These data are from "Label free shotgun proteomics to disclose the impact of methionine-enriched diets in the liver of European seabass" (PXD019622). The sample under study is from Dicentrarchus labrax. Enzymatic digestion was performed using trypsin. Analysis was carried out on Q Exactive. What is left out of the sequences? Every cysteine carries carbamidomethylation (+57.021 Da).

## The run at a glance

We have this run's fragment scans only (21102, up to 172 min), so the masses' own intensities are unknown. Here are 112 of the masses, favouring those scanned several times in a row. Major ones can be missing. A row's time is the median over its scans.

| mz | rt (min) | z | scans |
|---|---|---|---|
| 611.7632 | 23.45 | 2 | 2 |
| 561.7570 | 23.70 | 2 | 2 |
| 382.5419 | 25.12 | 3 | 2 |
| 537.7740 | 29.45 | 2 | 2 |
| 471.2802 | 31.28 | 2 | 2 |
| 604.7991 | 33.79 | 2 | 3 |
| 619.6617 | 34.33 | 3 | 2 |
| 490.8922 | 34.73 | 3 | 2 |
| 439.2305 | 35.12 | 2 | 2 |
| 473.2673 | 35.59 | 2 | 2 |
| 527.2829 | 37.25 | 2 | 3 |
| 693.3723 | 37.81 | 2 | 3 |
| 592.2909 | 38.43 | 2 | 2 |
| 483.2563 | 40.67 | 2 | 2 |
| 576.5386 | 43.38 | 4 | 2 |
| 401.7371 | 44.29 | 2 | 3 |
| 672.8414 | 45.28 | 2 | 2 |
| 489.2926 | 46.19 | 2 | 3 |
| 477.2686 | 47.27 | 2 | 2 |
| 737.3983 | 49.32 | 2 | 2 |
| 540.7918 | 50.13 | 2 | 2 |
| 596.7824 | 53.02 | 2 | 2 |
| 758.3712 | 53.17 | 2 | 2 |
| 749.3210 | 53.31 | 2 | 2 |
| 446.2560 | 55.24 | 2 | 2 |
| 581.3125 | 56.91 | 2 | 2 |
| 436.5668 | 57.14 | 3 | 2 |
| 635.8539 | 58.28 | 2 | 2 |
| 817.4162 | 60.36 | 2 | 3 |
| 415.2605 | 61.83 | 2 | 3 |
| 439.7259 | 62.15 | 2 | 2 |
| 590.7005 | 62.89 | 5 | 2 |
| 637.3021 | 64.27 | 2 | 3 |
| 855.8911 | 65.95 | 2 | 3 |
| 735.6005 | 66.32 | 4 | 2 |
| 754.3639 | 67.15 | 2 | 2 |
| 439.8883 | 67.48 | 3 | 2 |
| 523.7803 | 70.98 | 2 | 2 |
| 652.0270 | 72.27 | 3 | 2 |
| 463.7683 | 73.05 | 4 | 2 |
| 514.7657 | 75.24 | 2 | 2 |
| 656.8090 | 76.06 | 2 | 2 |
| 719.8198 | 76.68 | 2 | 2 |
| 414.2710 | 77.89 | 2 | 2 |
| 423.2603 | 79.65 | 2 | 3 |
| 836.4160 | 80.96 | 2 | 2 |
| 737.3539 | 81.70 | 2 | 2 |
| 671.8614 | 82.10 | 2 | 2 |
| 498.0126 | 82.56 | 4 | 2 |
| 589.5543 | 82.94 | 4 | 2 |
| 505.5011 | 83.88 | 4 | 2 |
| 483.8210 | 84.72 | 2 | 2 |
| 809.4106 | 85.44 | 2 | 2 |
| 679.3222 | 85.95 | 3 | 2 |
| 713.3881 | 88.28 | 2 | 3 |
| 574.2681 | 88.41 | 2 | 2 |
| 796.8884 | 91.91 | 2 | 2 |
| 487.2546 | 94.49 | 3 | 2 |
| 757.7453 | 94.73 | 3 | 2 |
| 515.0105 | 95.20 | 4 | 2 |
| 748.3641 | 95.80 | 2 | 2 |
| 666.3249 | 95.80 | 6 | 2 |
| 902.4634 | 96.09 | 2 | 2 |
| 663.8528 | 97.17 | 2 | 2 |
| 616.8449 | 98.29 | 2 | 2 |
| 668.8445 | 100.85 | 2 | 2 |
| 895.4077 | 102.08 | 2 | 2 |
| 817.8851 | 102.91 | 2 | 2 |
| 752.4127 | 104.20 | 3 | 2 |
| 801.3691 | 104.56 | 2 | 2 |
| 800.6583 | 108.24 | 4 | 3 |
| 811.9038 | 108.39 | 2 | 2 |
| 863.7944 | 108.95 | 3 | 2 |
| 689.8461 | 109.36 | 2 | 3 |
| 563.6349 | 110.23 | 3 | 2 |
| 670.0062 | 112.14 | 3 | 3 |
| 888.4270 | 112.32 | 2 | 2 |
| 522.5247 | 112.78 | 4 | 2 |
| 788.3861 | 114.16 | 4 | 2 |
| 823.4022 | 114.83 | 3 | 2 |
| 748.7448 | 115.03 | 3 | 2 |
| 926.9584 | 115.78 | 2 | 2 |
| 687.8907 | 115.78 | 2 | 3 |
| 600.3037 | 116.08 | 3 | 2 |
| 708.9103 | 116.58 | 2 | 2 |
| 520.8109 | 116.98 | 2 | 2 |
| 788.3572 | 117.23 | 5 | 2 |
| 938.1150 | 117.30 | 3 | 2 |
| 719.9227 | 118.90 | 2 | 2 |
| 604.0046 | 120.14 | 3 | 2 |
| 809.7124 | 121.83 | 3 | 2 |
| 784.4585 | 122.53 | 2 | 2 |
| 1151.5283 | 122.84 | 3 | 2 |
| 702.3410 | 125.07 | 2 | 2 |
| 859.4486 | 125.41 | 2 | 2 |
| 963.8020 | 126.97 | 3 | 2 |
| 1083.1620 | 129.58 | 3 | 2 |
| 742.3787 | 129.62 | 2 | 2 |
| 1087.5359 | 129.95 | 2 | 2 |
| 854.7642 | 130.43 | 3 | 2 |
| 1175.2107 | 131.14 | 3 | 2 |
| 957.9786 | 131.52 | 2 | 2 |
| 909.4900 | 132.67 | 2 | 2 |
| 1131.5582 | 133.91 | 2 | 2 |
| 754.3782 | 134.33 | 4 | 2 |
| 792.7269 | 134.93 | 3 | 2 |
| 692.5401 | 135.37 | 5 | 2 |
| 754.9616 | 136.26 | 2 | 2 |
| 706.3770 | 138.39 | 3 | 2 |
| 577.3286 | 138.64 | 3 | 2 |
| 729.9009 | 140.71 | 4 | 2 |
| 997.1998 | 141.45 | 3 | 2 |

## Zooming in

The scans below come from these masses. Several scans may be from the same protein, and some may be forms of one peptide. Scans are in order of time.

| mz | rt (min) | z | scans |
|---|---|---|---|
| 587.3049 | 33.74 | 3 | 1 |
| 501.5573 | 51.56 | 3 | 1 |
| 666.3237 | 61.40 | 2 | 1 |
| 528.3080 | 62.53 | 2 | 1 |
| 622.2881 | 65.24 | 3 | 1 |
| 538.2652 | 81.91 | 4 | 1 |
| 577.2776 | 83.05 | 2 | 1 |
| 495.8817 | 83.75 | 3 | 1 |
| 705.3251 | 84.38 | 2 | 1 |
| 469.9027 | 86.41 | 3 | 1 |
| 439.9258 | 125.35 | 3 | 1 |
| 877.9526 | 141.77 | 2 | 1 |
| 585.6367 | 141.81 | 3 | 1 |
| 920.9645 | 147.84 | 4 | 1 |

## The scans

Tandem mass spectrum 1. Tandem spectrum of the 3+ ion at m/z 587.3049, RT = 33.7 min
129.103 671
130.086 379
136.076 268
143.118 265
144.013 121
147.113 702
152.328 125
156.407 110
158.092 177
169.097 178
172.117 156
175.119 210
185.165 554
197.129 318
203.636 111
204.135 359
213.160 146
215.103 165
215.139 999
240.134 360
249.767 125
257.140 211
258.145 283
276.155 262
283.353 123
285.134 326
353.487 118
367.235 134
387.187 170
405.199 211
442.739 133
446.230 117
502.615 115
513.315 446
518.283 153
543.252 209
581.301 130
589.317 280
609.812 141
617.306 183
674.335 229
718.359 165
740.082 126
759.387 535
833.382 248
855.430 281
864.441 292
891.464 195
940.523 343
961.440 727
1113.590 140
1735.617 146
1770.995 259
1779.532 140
What each peak is:
y1 +K 147.113
y2 +E 276.155
y3 +E 405.199
y4 +I 518.283
y5 +A 589.317
y6 +E 718.359
y10 2+ 609.812
y11 2+ +E 674.335
y13 2+ +GL 759.387
y1-H2O 129.103
y1-NH3 130.086
y2-H2O 258.145
y3-H2O 387.187
a2 215.139
parent-H2O 3+ 581.301
Call: ELGLEKEDKEAIEEK
Confidence in the match: 98%
Not ruled out: none
Source protein: Lon protease homolog, mitochondrial (LONP1, A0A8P4G4S7)

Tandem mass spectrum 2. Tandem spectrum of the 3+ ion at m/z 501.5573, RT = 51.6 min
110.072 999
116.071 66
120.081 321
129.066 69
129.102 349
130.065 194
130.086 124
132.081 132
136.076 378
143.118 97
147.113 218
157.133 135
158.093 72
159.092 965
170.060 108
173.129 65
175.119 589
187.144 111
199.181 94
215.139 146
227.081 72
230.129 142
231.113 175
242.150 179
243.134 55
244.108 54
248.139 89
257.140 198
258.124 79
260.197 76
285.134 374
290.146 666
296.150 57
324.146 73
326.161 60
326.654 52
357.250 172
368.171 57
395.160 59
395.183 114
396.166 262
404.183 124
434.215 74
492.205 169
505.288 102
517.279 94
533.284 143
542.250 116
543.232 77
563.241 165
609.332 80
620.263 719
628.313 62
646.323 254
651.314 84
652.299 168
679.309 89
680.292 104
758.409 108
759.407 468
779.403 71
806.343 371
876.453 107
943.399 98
What each peak is:
y1 +R 175.119
y2 +D 290.146
y4 +SD 492.205
y5 +A 563.241
y6 +G 620.263
y7 +W 806.343
y8 +H 943.399
y1-NH3 158.093
y7-NH3 2+ 395.160
b2-H2O 258.124
b3-H2O 395.183
b3-NH3 396.166
b4-H2O 542.250
b4-NH3 543.232
b5-H2O 679.309
b5-NH3 680.292
a2 248.139
int. GA 129.066
int. WG 244.108
int. FH-CO 257.140
int. FH 285.134
int. HW-CO 296.150
int. HW 324.146
imm(H) 110.072
imm(F) 120.081
imm(W) 159.092
Call: QFHFHWGASDDR
Confidence in the match: 99%
Not ruled out: none
Source protein: Carbonic anhydrase (cahz, A0A8P4KG53)

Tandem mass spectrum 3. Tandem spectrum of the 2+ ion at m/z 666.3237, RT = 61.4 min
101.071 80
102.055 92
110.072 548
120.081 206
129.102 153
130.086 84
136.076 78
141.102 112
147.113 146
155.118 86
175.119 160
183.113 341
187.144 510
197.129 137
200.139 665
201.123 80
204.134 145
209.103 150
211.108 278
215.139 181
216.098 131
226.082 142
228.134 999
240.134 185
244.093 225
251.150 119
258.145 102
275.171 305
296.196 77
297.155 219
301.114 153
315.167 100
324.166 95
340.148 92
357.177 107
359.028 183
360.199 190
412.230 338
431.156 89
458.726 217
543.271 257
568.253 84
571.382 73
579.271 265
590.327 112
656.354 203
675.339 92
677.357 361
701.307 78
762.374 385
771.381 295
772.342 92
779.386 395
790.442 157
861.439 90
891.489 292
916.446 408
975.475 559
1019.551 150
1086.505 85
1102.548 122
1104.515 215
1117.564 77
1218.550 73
What each peak is:
y1 +K 147.113
y2 +G 204.134
y3 +A 275.171
y4 +H 412.230
y5 +M 543.271
y6 +L 656.354
y7 +D 771.381
y9 +GF 975.475
y10 +E 1104.515
y11 +N 1218.550
b2 +IN 228.134
b3 +E 357.177
y1-H2O 129.102
y1-NH3 130.086
y3-NH3 258.145
y10-H2O 1086.505
b2-NH3 211.108
b3-NH3 340.148
a2 200.139
int. HA 209.103
int. NE-CO 216.098
int. NE-H2O 226.082
int. NE 244.093
int. NEG 301.114
imm(E) 102.055
imm(H) 110.072
imm(F) 120.081
Call: INEGFDLMHAGK
Confidence in the match: 99%
Not ruled out: none
Source protein: S-(hydroxymethyl)glutathione dehydrogenase (A0A8C4IBH8)

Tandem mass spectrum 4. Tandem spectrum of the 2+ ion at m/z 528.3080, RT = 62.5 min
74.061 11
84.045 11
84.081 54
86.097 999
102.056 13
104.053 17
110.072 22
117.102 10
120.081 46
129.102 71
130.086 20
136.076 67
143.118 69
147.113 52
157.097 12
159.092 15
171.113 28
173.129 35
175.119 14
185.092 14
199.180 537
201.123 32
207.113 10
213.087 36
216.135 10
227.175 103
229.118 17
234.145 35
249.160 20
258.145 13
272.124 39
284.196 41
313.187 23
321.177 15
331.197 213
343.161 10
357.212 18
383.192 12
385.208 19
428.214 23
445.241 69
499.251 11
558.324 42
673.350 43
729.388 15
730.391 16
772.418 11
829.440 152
What each peak is:
y1 +K 147.113
y2 +S 234.145
y3 +P 331.197
y4 +N 445.241
y5 +I 558.324
y6 +D 673.350
y7 +V 772.418
y8 +G 829.440
b2 +II 227.175
b3 +G 284.196
y1-H2O 129.102
y1-NH3 130.086
y2-H2O 216.135
y3-H2O 313.187
y4-NH3 428.214
a2 199.180
int. IG-CO 143.118
int. GV 157.097
int. IG 171.113
int. PS 185.092
int. DI-CO 201.123
int. DI 229.118
int. GVD 272.124
int. DIN 343.161
int. IGVD 385.208
imm(K-NH3) 84.081
imm(L/I) 86.097
Call: IIGVDINPSK
Confidence in the match: 99%
Not ruled out: none
Source protein: S-(hydroxymethyl)glutathione dehydrogenase (A0A8C4IBH8)

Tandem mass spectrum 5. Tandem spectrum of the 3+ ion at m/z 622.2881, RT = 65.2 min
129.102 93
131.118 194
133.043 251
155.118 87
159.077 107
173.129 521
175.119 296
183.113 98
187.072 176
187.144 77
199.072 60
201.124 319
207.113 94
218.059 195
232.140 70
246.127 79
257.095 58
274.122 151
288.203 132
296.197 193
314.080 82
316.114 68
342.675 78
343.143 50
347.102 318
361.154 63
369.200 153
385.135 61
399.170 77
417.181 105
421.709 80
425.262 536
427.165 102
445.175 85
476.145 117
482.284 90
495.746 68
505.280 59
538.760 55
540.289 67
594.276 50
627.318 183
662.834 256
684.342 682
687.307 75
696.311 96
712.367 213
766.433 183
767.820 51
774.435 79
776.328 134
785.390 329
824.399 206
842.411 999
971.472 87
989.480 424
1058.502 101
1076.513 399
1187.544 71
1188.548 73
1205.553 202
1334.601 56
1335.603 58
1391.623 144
What each peak is: -
Call: unassigned

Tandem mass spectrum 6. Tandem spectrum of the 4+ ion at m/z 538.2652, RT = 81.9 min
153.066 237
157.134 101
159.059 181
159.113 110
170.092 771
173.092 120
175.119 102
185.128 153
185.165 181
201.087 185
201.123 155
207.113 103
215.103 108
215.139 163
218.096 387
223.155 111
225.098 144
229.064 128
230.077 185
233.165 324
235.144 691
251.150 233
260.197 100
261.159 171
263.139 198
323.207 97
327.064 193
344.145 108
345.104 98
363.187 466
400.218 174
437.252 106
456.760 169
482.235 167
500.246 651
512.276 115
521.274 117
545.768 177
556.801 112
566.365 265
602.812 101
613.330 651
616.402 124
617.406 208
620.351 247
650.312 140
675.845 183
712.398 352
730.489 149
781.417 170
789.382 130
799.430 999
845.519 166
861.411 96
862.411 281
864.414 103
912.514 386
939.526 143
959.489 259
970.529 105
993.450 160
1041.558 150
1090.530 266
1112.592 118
What each peak is:
y3 +SEK 363.187
y4 +H 500.246
y5 +L 613.330
y6 +V 712.398
y7 +S 799.430
y7 2+ 400.218
y8 +L 912.514
y8 2+ 456.760
y9 +E 1041.558
y10 +A 1112.592
y10 2+ 556.801
y14 2+ 781.417
y3-H2O 2+ 173.092
y4-H2O 482.235
y9-H2O 2+ 512.276
b2-NH3 229.064
a2 218.096
int. DDI 344.145
int. SVLH 437.252
Call: NMDDIKGTYAELSVLHSEK
Confidence in the match: 99%
Not ruled out: none
Source protein: Hemoglobin, beta embryonic 1.3 (LOC127357134, A0A1L6V015) (or a close relative)

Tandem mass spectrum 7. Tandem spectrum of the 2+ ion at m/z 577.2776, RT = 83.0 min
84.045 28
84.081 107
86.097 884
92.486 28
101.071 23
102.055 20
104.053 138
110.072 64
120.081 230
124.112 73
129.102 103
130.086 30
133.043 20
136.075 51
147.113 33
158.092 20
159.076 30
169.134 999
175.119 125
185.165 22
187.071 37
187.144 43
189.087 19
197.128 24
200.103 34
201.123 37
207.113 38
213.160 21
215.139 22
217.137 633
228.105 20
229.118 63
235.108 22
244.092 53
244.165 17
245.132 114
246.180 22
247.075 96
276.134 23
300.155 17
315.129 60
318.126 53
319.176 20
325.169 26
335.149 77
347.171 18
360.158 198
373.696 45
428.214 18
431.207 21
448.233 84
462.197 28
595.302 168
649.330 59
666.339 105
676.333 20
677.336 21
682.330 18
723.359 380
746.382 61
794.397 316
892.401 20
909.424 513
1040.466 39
What each peak is:
y1 +R 175.119
y2 +C 335.149
y3 +I 448.233
y4 +F 595.302
y5 +A 666.339
y6 +G 723.359
y7 +A 794.397
y8 +D 909.424
y9 +M 1040.466
b2 +LM 245.132
b3 +D 360.158
y1-NH3 158.092
y2-NH3 318.126
y3-NH3 431.207
y8-NH3 892.401
a2 217.137
int. DA-CO 159.076
int. DA 187.071
int. AGA 200.103
int. DAG 244.092
int. MD 247.075
int. GAF 276.134
int. DAGA 315.129
int. AGAF 347.171
imm(L/I) 86.097
imm(M) 104.053
imm(F) 120.081
imm(C(cam)) 133.043
Call: LMDAGAFICR
Confidence in the match: 99%
Not ruled out: none
Source protein: hydroxymethylglutaryl-CoA lyase (hmgcl, A0A8C4DDR1)

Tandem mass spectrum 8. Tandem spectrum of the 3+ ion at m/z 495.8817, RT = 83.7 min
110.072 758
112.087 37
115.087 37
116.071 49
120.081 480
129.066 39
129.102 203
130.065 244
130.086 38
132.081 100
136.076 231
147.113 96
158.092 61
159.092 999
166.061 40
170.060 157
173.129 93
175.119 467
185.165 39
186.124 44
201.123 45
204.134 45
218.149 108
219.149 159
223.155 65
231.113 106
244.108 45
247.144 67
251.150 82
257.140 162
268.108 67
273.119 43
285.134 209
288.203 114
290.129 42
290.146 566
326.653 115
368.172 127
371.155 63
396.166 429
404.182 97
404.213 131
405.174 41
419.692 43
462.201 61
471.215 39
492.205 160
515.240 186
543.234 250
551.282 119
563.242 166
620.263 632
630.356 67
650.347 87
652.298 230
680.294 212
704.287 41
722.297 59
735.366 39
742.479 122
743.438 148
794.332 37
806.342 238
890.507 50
Against scan 2, the neutral mass is about 17.03 Da lighter. The peaks in common include scan 2's y1, y2, y4, y5, y6 and y7.
What each peak is:
y1 +R 175.119
y2 +D 290.146
y3 +D 405.174
y4 +S 492.205
y5 +A 563.242
y6 +G 620.263
y7 +W 806.342
b3 +(pyro)-QFH 396.166
b4 +F 543.234
b5 +H 680.294
b7 2+ +WG 462.201
y1-NH3 158.092
y2-NH3 273.119
a2 231.113
a3 368.172
a4 515.240
a5 652.298
int. GA 129.066
int. WG 244.108
int. FH-CO 257.140
int. FH 285.134
int. FHW 471.215
imm(H) 110.072
imm(R-NH3) 112.087
imm(F) 120.081
imm(W) 159.092
Call: (pyro)-QFHFHWGASDDR
Confidence in the match: 99%
Not ruled out: none
Source protein: Carbonic anhydrase (cahz, A0A8P4KG53)
Probable second peptide in the scan: SPASDTYIVFGEAK/3 at m/z 495.58, with y1 147.113, y2 218.149, y4 404.213, y5 551.282, y6 650.347, b7 722.297

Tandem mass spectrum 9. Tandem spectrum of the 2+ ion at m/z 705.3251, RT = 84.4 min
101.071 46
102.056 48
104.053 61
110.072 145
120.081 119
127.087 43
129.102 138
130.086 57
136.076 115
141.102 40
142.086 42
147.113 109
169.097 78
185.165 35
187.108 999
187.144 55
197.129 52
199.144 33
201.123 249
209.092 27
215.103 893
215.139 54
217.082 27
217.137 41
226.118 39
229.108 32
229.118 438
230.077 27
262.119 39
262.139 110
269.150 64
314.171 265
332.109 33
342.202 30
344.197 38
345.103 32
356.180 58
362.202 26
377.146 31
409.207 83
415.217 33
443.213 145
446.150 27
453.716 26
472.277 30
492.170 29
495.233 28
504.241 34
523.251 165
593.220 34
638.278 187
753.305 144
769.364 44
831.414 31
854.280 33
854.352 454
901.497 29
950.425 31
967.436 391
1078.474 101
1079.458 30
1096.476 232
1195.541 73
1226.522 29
What each peak is:
y1 +K 147.113
y2 +D 262.139
y3 +F 409.207
y4 +N 523.251
y5 +D 638.278
y6 +D 753.305
y7 +T 854.352
y8 +L 967.436
y9 +E 1096.476
y10 +V 1195.541
b2 +DV 215.103
b3 +V 314.171
b4 +E 443.213
y1-H2O 129.102
y1-NH3 130.086
y9-H2O 1078.474
y9-NH3 1079.458
a2 187.108
a4 415.217
int. LT-CO 187.144
int. LT-H2O 197.129
int. VV 199.144
int. VE-CO 201.123
int. LT 215.139
int. TD 217.082
int. VE 229.118
int. DN 230.077
int. NF 262.119
int. TDD 332.109
int. VEL 342.202
int. DDN 345.103
int. DNF 377.146
int. TDDN 446.150
int. DDNF 492.170
imm(E) 102.056
imm(F) 120.081
Call: DVVELTDDNFDK
Confidence in the match: 99%
Not ruled out: none
Source protein: Protein disulfide-isomerase A6 (pdia6, A0A8P4GEN7)

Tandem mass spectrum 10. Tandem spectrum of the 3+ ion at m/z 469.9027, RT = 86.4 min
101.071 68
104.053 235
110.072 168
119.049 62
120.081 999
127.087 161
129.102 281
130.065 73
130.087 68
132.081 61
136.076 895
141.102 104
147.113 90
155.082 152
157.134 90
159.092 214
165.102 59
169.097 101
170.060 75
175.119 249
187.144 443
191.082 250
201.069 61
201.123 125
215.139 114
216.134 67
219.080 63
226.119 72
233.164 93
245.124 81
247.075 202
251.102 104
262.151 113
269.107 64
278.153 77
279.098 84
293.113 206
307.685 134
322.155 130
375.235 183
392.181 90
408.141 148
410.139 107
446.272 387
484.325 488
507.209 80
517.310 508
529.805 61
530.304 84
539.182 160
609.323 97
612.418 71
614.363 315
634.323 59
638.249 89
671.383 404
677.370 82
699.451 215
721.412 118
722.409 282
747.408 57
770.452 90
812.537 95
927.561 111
What each peak is:
y1 +R 175.119
y2 +S 262.151
y3 +L 375.235
y4 +A 446.272
y5 +A 517.310
y6 +P 614.363
y6 2+ 307.685
y7 +G 671.383
y8 +V 770.452
b2 +MD 247.075
b3 +Y 410.139
b4 +E 539.182
b5 +V 638.249
y2-NH3 245.124
a2 219.080
int. GPA 226.119
int. YEV 392.181
int. DYE 408.141
int. DYEV 507.209
imm(M) 104.053
imm(Y) 136.076
Call: MDYEVVGPAALSR
Confidence in the match: 99%
Not ruled out: none
Source protein: Hemoglobin, beta embryonic 1.3 (LOC127357134, A0A1L6V015) (or a close relative)

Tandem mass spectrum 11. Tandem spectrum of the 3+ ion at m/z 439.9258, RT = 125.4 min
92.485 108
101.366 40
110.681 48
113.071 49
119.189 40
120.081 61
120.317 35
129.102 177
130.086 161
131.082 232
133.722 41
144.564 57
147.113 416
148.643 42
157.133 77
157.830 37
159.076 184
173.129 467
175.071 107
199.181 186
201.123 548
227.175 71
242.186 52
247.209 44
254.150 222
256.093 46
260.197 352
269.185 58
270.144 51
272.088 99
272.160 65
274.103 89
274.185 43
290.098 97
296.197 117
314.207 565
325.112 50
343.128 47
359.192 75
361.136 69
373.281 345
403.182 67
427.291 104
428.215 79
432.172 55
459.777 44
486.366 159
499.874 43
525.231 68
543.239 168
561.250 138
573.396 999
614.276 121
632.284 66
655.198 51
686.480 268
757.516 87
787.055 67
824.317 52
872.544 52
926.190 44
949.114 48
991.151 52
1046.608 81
What each peak is:
y1 +K 147.113
y2 +I 260.197
y3 +L 373.281
y4 +L 486.366
y5 +S 573.396
y6 +L 686.480
y7 +A 757.516
y8 +D 872.544
y10 +SS 1046.608
b2 +AS 159.076
b3 +L 272.160
b4 +S 359.192
b6 +SD 561.250
b7 +A 632.284
y1-H2O 129.102
y1-NH3 130.086
y2-H2O 242.186
b3-H2O 254.150
b5-H2O 428.215
b6-H2O 543.239
b7-H2O 614.276
a2 131.082
int. SL-CO 173.129
int. SS 175.071
int. LL-CO 199.181
int. SL 201.123
int. LL 227.175
int. SDA-H2O 256.093
int. SSD-H2O 272.088
int. SDA 274.103
int. SSD 290.098
int. LSL-H2O 296.197
int. LSL 314.207
int. SSDA 361.136
int. LSSD 403.182
int. LSLL 427.291
Call: ASLSSDALSLLIK
Confidence in the match: 99%
Not ruled out: none
Source protein: Lon protease homolog, mitochondrial (LONP1, A0A8P4G4S7)

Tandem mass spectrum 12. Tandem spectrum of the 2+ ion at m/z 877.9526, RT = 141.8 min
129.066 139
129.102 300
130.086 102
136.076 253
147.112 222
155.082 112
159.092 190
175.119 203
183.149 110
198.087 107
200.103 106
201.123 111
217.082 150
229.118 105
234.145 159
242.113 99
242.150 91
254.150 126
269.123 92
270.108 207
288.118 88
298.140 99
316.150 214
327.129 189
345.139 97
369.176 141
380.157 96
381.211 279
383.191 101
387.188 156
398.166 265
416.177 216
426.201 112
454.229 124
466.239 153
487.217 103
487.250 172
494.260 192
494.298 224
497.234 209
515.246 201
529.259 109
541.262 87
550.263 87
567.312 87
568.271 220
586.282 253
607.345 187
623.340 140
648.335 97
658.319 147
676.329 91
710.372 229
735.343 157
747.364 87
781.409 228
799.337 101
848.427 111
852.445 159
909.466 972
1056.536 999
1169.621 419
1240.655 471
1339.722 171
What each peak is:
y1 +K 147.112
y2 +S 234.145
y3 +F 381.211
y4 +L 494.298
y5 +E 623.340
y6 +S 710.372
y7 +A 781.409
y8 +A 852.445
y9 +G 909.466
y10 +F 1056.536
y11 +I 1169.621
y12 +A 1240.655
y13 +V 1339.722
b2 +AG 129.066
b3 +A 200.103
b5 +SE 416.177
b6 +V 515.246
b7 +A 586.282
y1-H2O 129.102
y1-NH3 130.086
b4-H2O 269.123
b5-H2O 398.166
b6-H2O 497.234
b7-H2O 568.271
a6 487.250
int. EV-CO 201.123
int. SE 217.082
int. EV 229.118
int. ASE-H2O 270.108
int. ASE 288.118
int. SEV-H2O 298.140
int. SEV 316.150
int. GASE 345.139
int. ASEV 387.188
Call: AGASEVAIFGAASELFSK
Confidence in the match: 99%
Not ruled out: none
Source protein: hydroxymethylglutaryl-CoA lyase (hmgcl, A0A8C4DDR1)

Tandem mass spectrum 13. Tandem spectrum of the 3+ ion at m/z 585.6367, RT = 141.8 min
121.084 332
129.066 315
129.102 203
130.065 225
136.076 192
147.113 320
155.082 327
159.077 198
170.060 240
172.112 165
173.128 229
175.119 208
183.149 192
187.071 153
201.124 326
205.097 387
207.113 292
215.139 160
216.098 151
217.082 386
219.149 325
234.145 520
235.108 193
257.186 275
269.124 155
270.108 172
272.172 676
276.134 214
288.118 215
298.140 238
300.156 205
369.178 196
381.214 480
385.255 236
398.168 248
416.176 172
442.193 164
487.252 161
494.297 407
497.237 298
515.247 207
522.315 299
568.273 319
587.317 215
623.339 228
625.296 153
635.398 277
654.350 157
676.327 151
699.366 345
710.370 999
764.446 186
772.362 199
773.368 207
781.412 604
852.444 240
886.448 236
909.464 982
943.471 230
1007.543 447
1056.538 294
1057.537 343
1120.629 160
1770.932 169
Same neutral mass as scan 12, at another charge and at about the same time. The peaks in common include scan 12's y3, y4, y5, y6, y7, y8, y9 and y10.
What each peak is:
y1 +K 147.113
y2 +S 234.145
y3 +F 381.214
y4 +L 494.297
y5 +E 623.339
y6 +S 710.370
y7 +A 781.412
y8 +A 852.444
y9 +G 909.464
y10 +F 1056.538
b2 +AG 129.066
b5 +ASE 416.176
b6 +V 515.247
b8 +AI 699.366
y1-H2O 129.102
b4-H2O 269.124
b5-H2O 398.168
b6-H2O 497.237
b7-H2O 568.273
a6 487.252
int. GAS 216.098
int. ASE-H2O 270.108
int. FGA 276.134
int. ASE 288.118
int. EVA 300.156
y10 M+1 1057.537
Call: AGASEVAIFGAASELFSK
Confidence in the match: 99%
Not ruled out: none
Source protein: hydroxymethylglutaryl-CoA lyase (hmgcl, A0A8C4DDR1)

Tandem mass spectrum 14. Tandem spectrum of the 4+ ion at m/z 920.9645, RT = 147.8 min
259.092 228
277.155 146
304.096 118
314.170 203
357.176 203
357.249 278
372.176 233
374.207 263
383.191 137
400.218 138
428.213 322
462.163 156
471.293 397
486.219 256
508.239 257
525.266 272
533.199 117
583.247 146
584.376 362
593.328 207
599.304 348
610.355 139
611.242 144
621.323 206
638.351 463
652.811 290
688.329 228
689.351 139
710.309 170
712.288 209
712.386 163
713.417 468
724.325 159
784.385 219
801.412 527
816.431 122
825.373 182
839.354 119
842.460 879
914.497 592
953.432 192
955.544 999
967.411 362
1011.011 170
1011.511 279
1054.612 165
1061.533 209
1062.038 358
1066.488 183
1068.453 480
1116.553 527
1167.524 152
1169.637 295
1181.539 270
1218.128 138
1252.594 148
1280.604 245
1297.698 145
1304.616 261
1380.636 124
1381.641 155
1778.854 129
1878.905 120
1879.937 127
What each peak is:
y3 +IPK 357.249
y4 +N 471.293
y5 +I 584.376
y6 +E 713.417
y7 +E 842.460
y8 +L 955.544
y9 +V 1054.612
y10 +D 1169.637
y11 +Q 1297.698
y18 2+ 1011.011
y19 2+ +T 1061.533
b3 +VVD 314.170
b4 +N 428.213
b5 +P 525.266
b6 +I 638.351
b7 +Y 801.412
b8 +L 914.497
b10 +SD 1116.553
b12 +MG 1304.616
b5-NH3 508.239
b6-NH3 621.323
b7-NH3 784.385
a4 400.218
a6 610.355
int. EE 259.092
int. IY 277.155
int. DMG 304.096
int. LQD 357.176
int. LEE 372.176
int. PIY 374.207
int. ELQD 486.219
int. PIYLSD 689.351
y18 2+ M+1 1011.511
y19 2+ M+1 1062.038
Call: VVDNPIYLSDMGAALTGAESHELQDVLEEINIPK
Confidence in the match: 99%
Not ruled out: none
Source protein: Lon protease homolog, mitochondrial (LONP1, A0A8P4G4S7)

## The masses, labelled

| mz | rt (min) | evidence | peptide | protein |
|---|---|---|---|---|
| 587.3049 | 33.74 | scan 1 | ELGLEKEDKEAIEEK | LONP1 |
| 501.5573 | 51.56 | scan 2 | QFHFHWGASDDR | cahz |
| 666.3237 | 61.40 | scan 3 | INEGFDLMHAGK | S-(hydroxymethyl)glutathione dehydrogenase (A0A8C4IBH8) |
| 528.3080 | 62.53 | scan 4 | IIGVDINPSK | S-(hydroxymethyl)glutathione dehydrogenase (A0A8C4IBH8) |
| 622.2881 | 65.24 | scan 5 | unlabelled | - |
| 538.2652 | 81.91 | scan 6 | NMDDIKGTYAELSVLHSEK | Hemoglobin, beta embryonic 1.3 (A0A1L6V015) (or a close relative) |
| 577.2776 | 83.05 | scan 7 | LMDAGAFICR | hmgcl |
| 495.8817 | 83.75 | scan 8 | (pyro)-QFHFHWGASDDR | cahz |
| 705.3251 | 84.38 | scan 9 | DVVELTDDNFDK | pdia6 |
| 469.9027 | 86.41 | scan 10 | MDYEVVGPAALSR | Hemoglobin, beta embryonic 1.3 (A0A1L6V015) (or a close relative) |
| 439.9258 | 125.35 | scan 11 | ASLSSDALSLLIK | LONP1 |
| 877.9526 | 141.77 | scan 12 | AGASEVAIFGAASELFSK | hmgcl |
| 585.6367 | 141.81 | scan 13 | AGASEVAIFGAASELFSK | hmgcl |
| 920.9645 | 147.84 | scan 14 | VVDNPIYLSDMGAALTGAESHELQDVLEEINIPK | LONP1 |

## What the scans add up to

- Scans 1, 11 and 14: 3 peptides of Lon protease homolog, mitochondrial (LONP1, A0A8P4G4S7). These scans cover residues 378-411, 460-474 and 743-755 of its 1005 residues.
- Scans 3 and 4: 2 peptides of S-(hydroxymethyl)glutathione dehydrogenase (A0A8C4IBH8). These scans cover residues 264-273 and 400-411 of its 419 residues.
- Scans 6 and 10: 2 peptides of Hemoglobin, beta embryonic 1.3 (LOC127357134, A0A1L6V015). These scans cover residues 19-31 and 78-96 of its 147 residues.
- Scans 7, 12 and 13: 2 peptides of hydroxymethylglutaryl-CoA lyase (hmgcl, A0A8C4DDR1). These scans cover residues 131-148 and 311-320 of its 337 residues.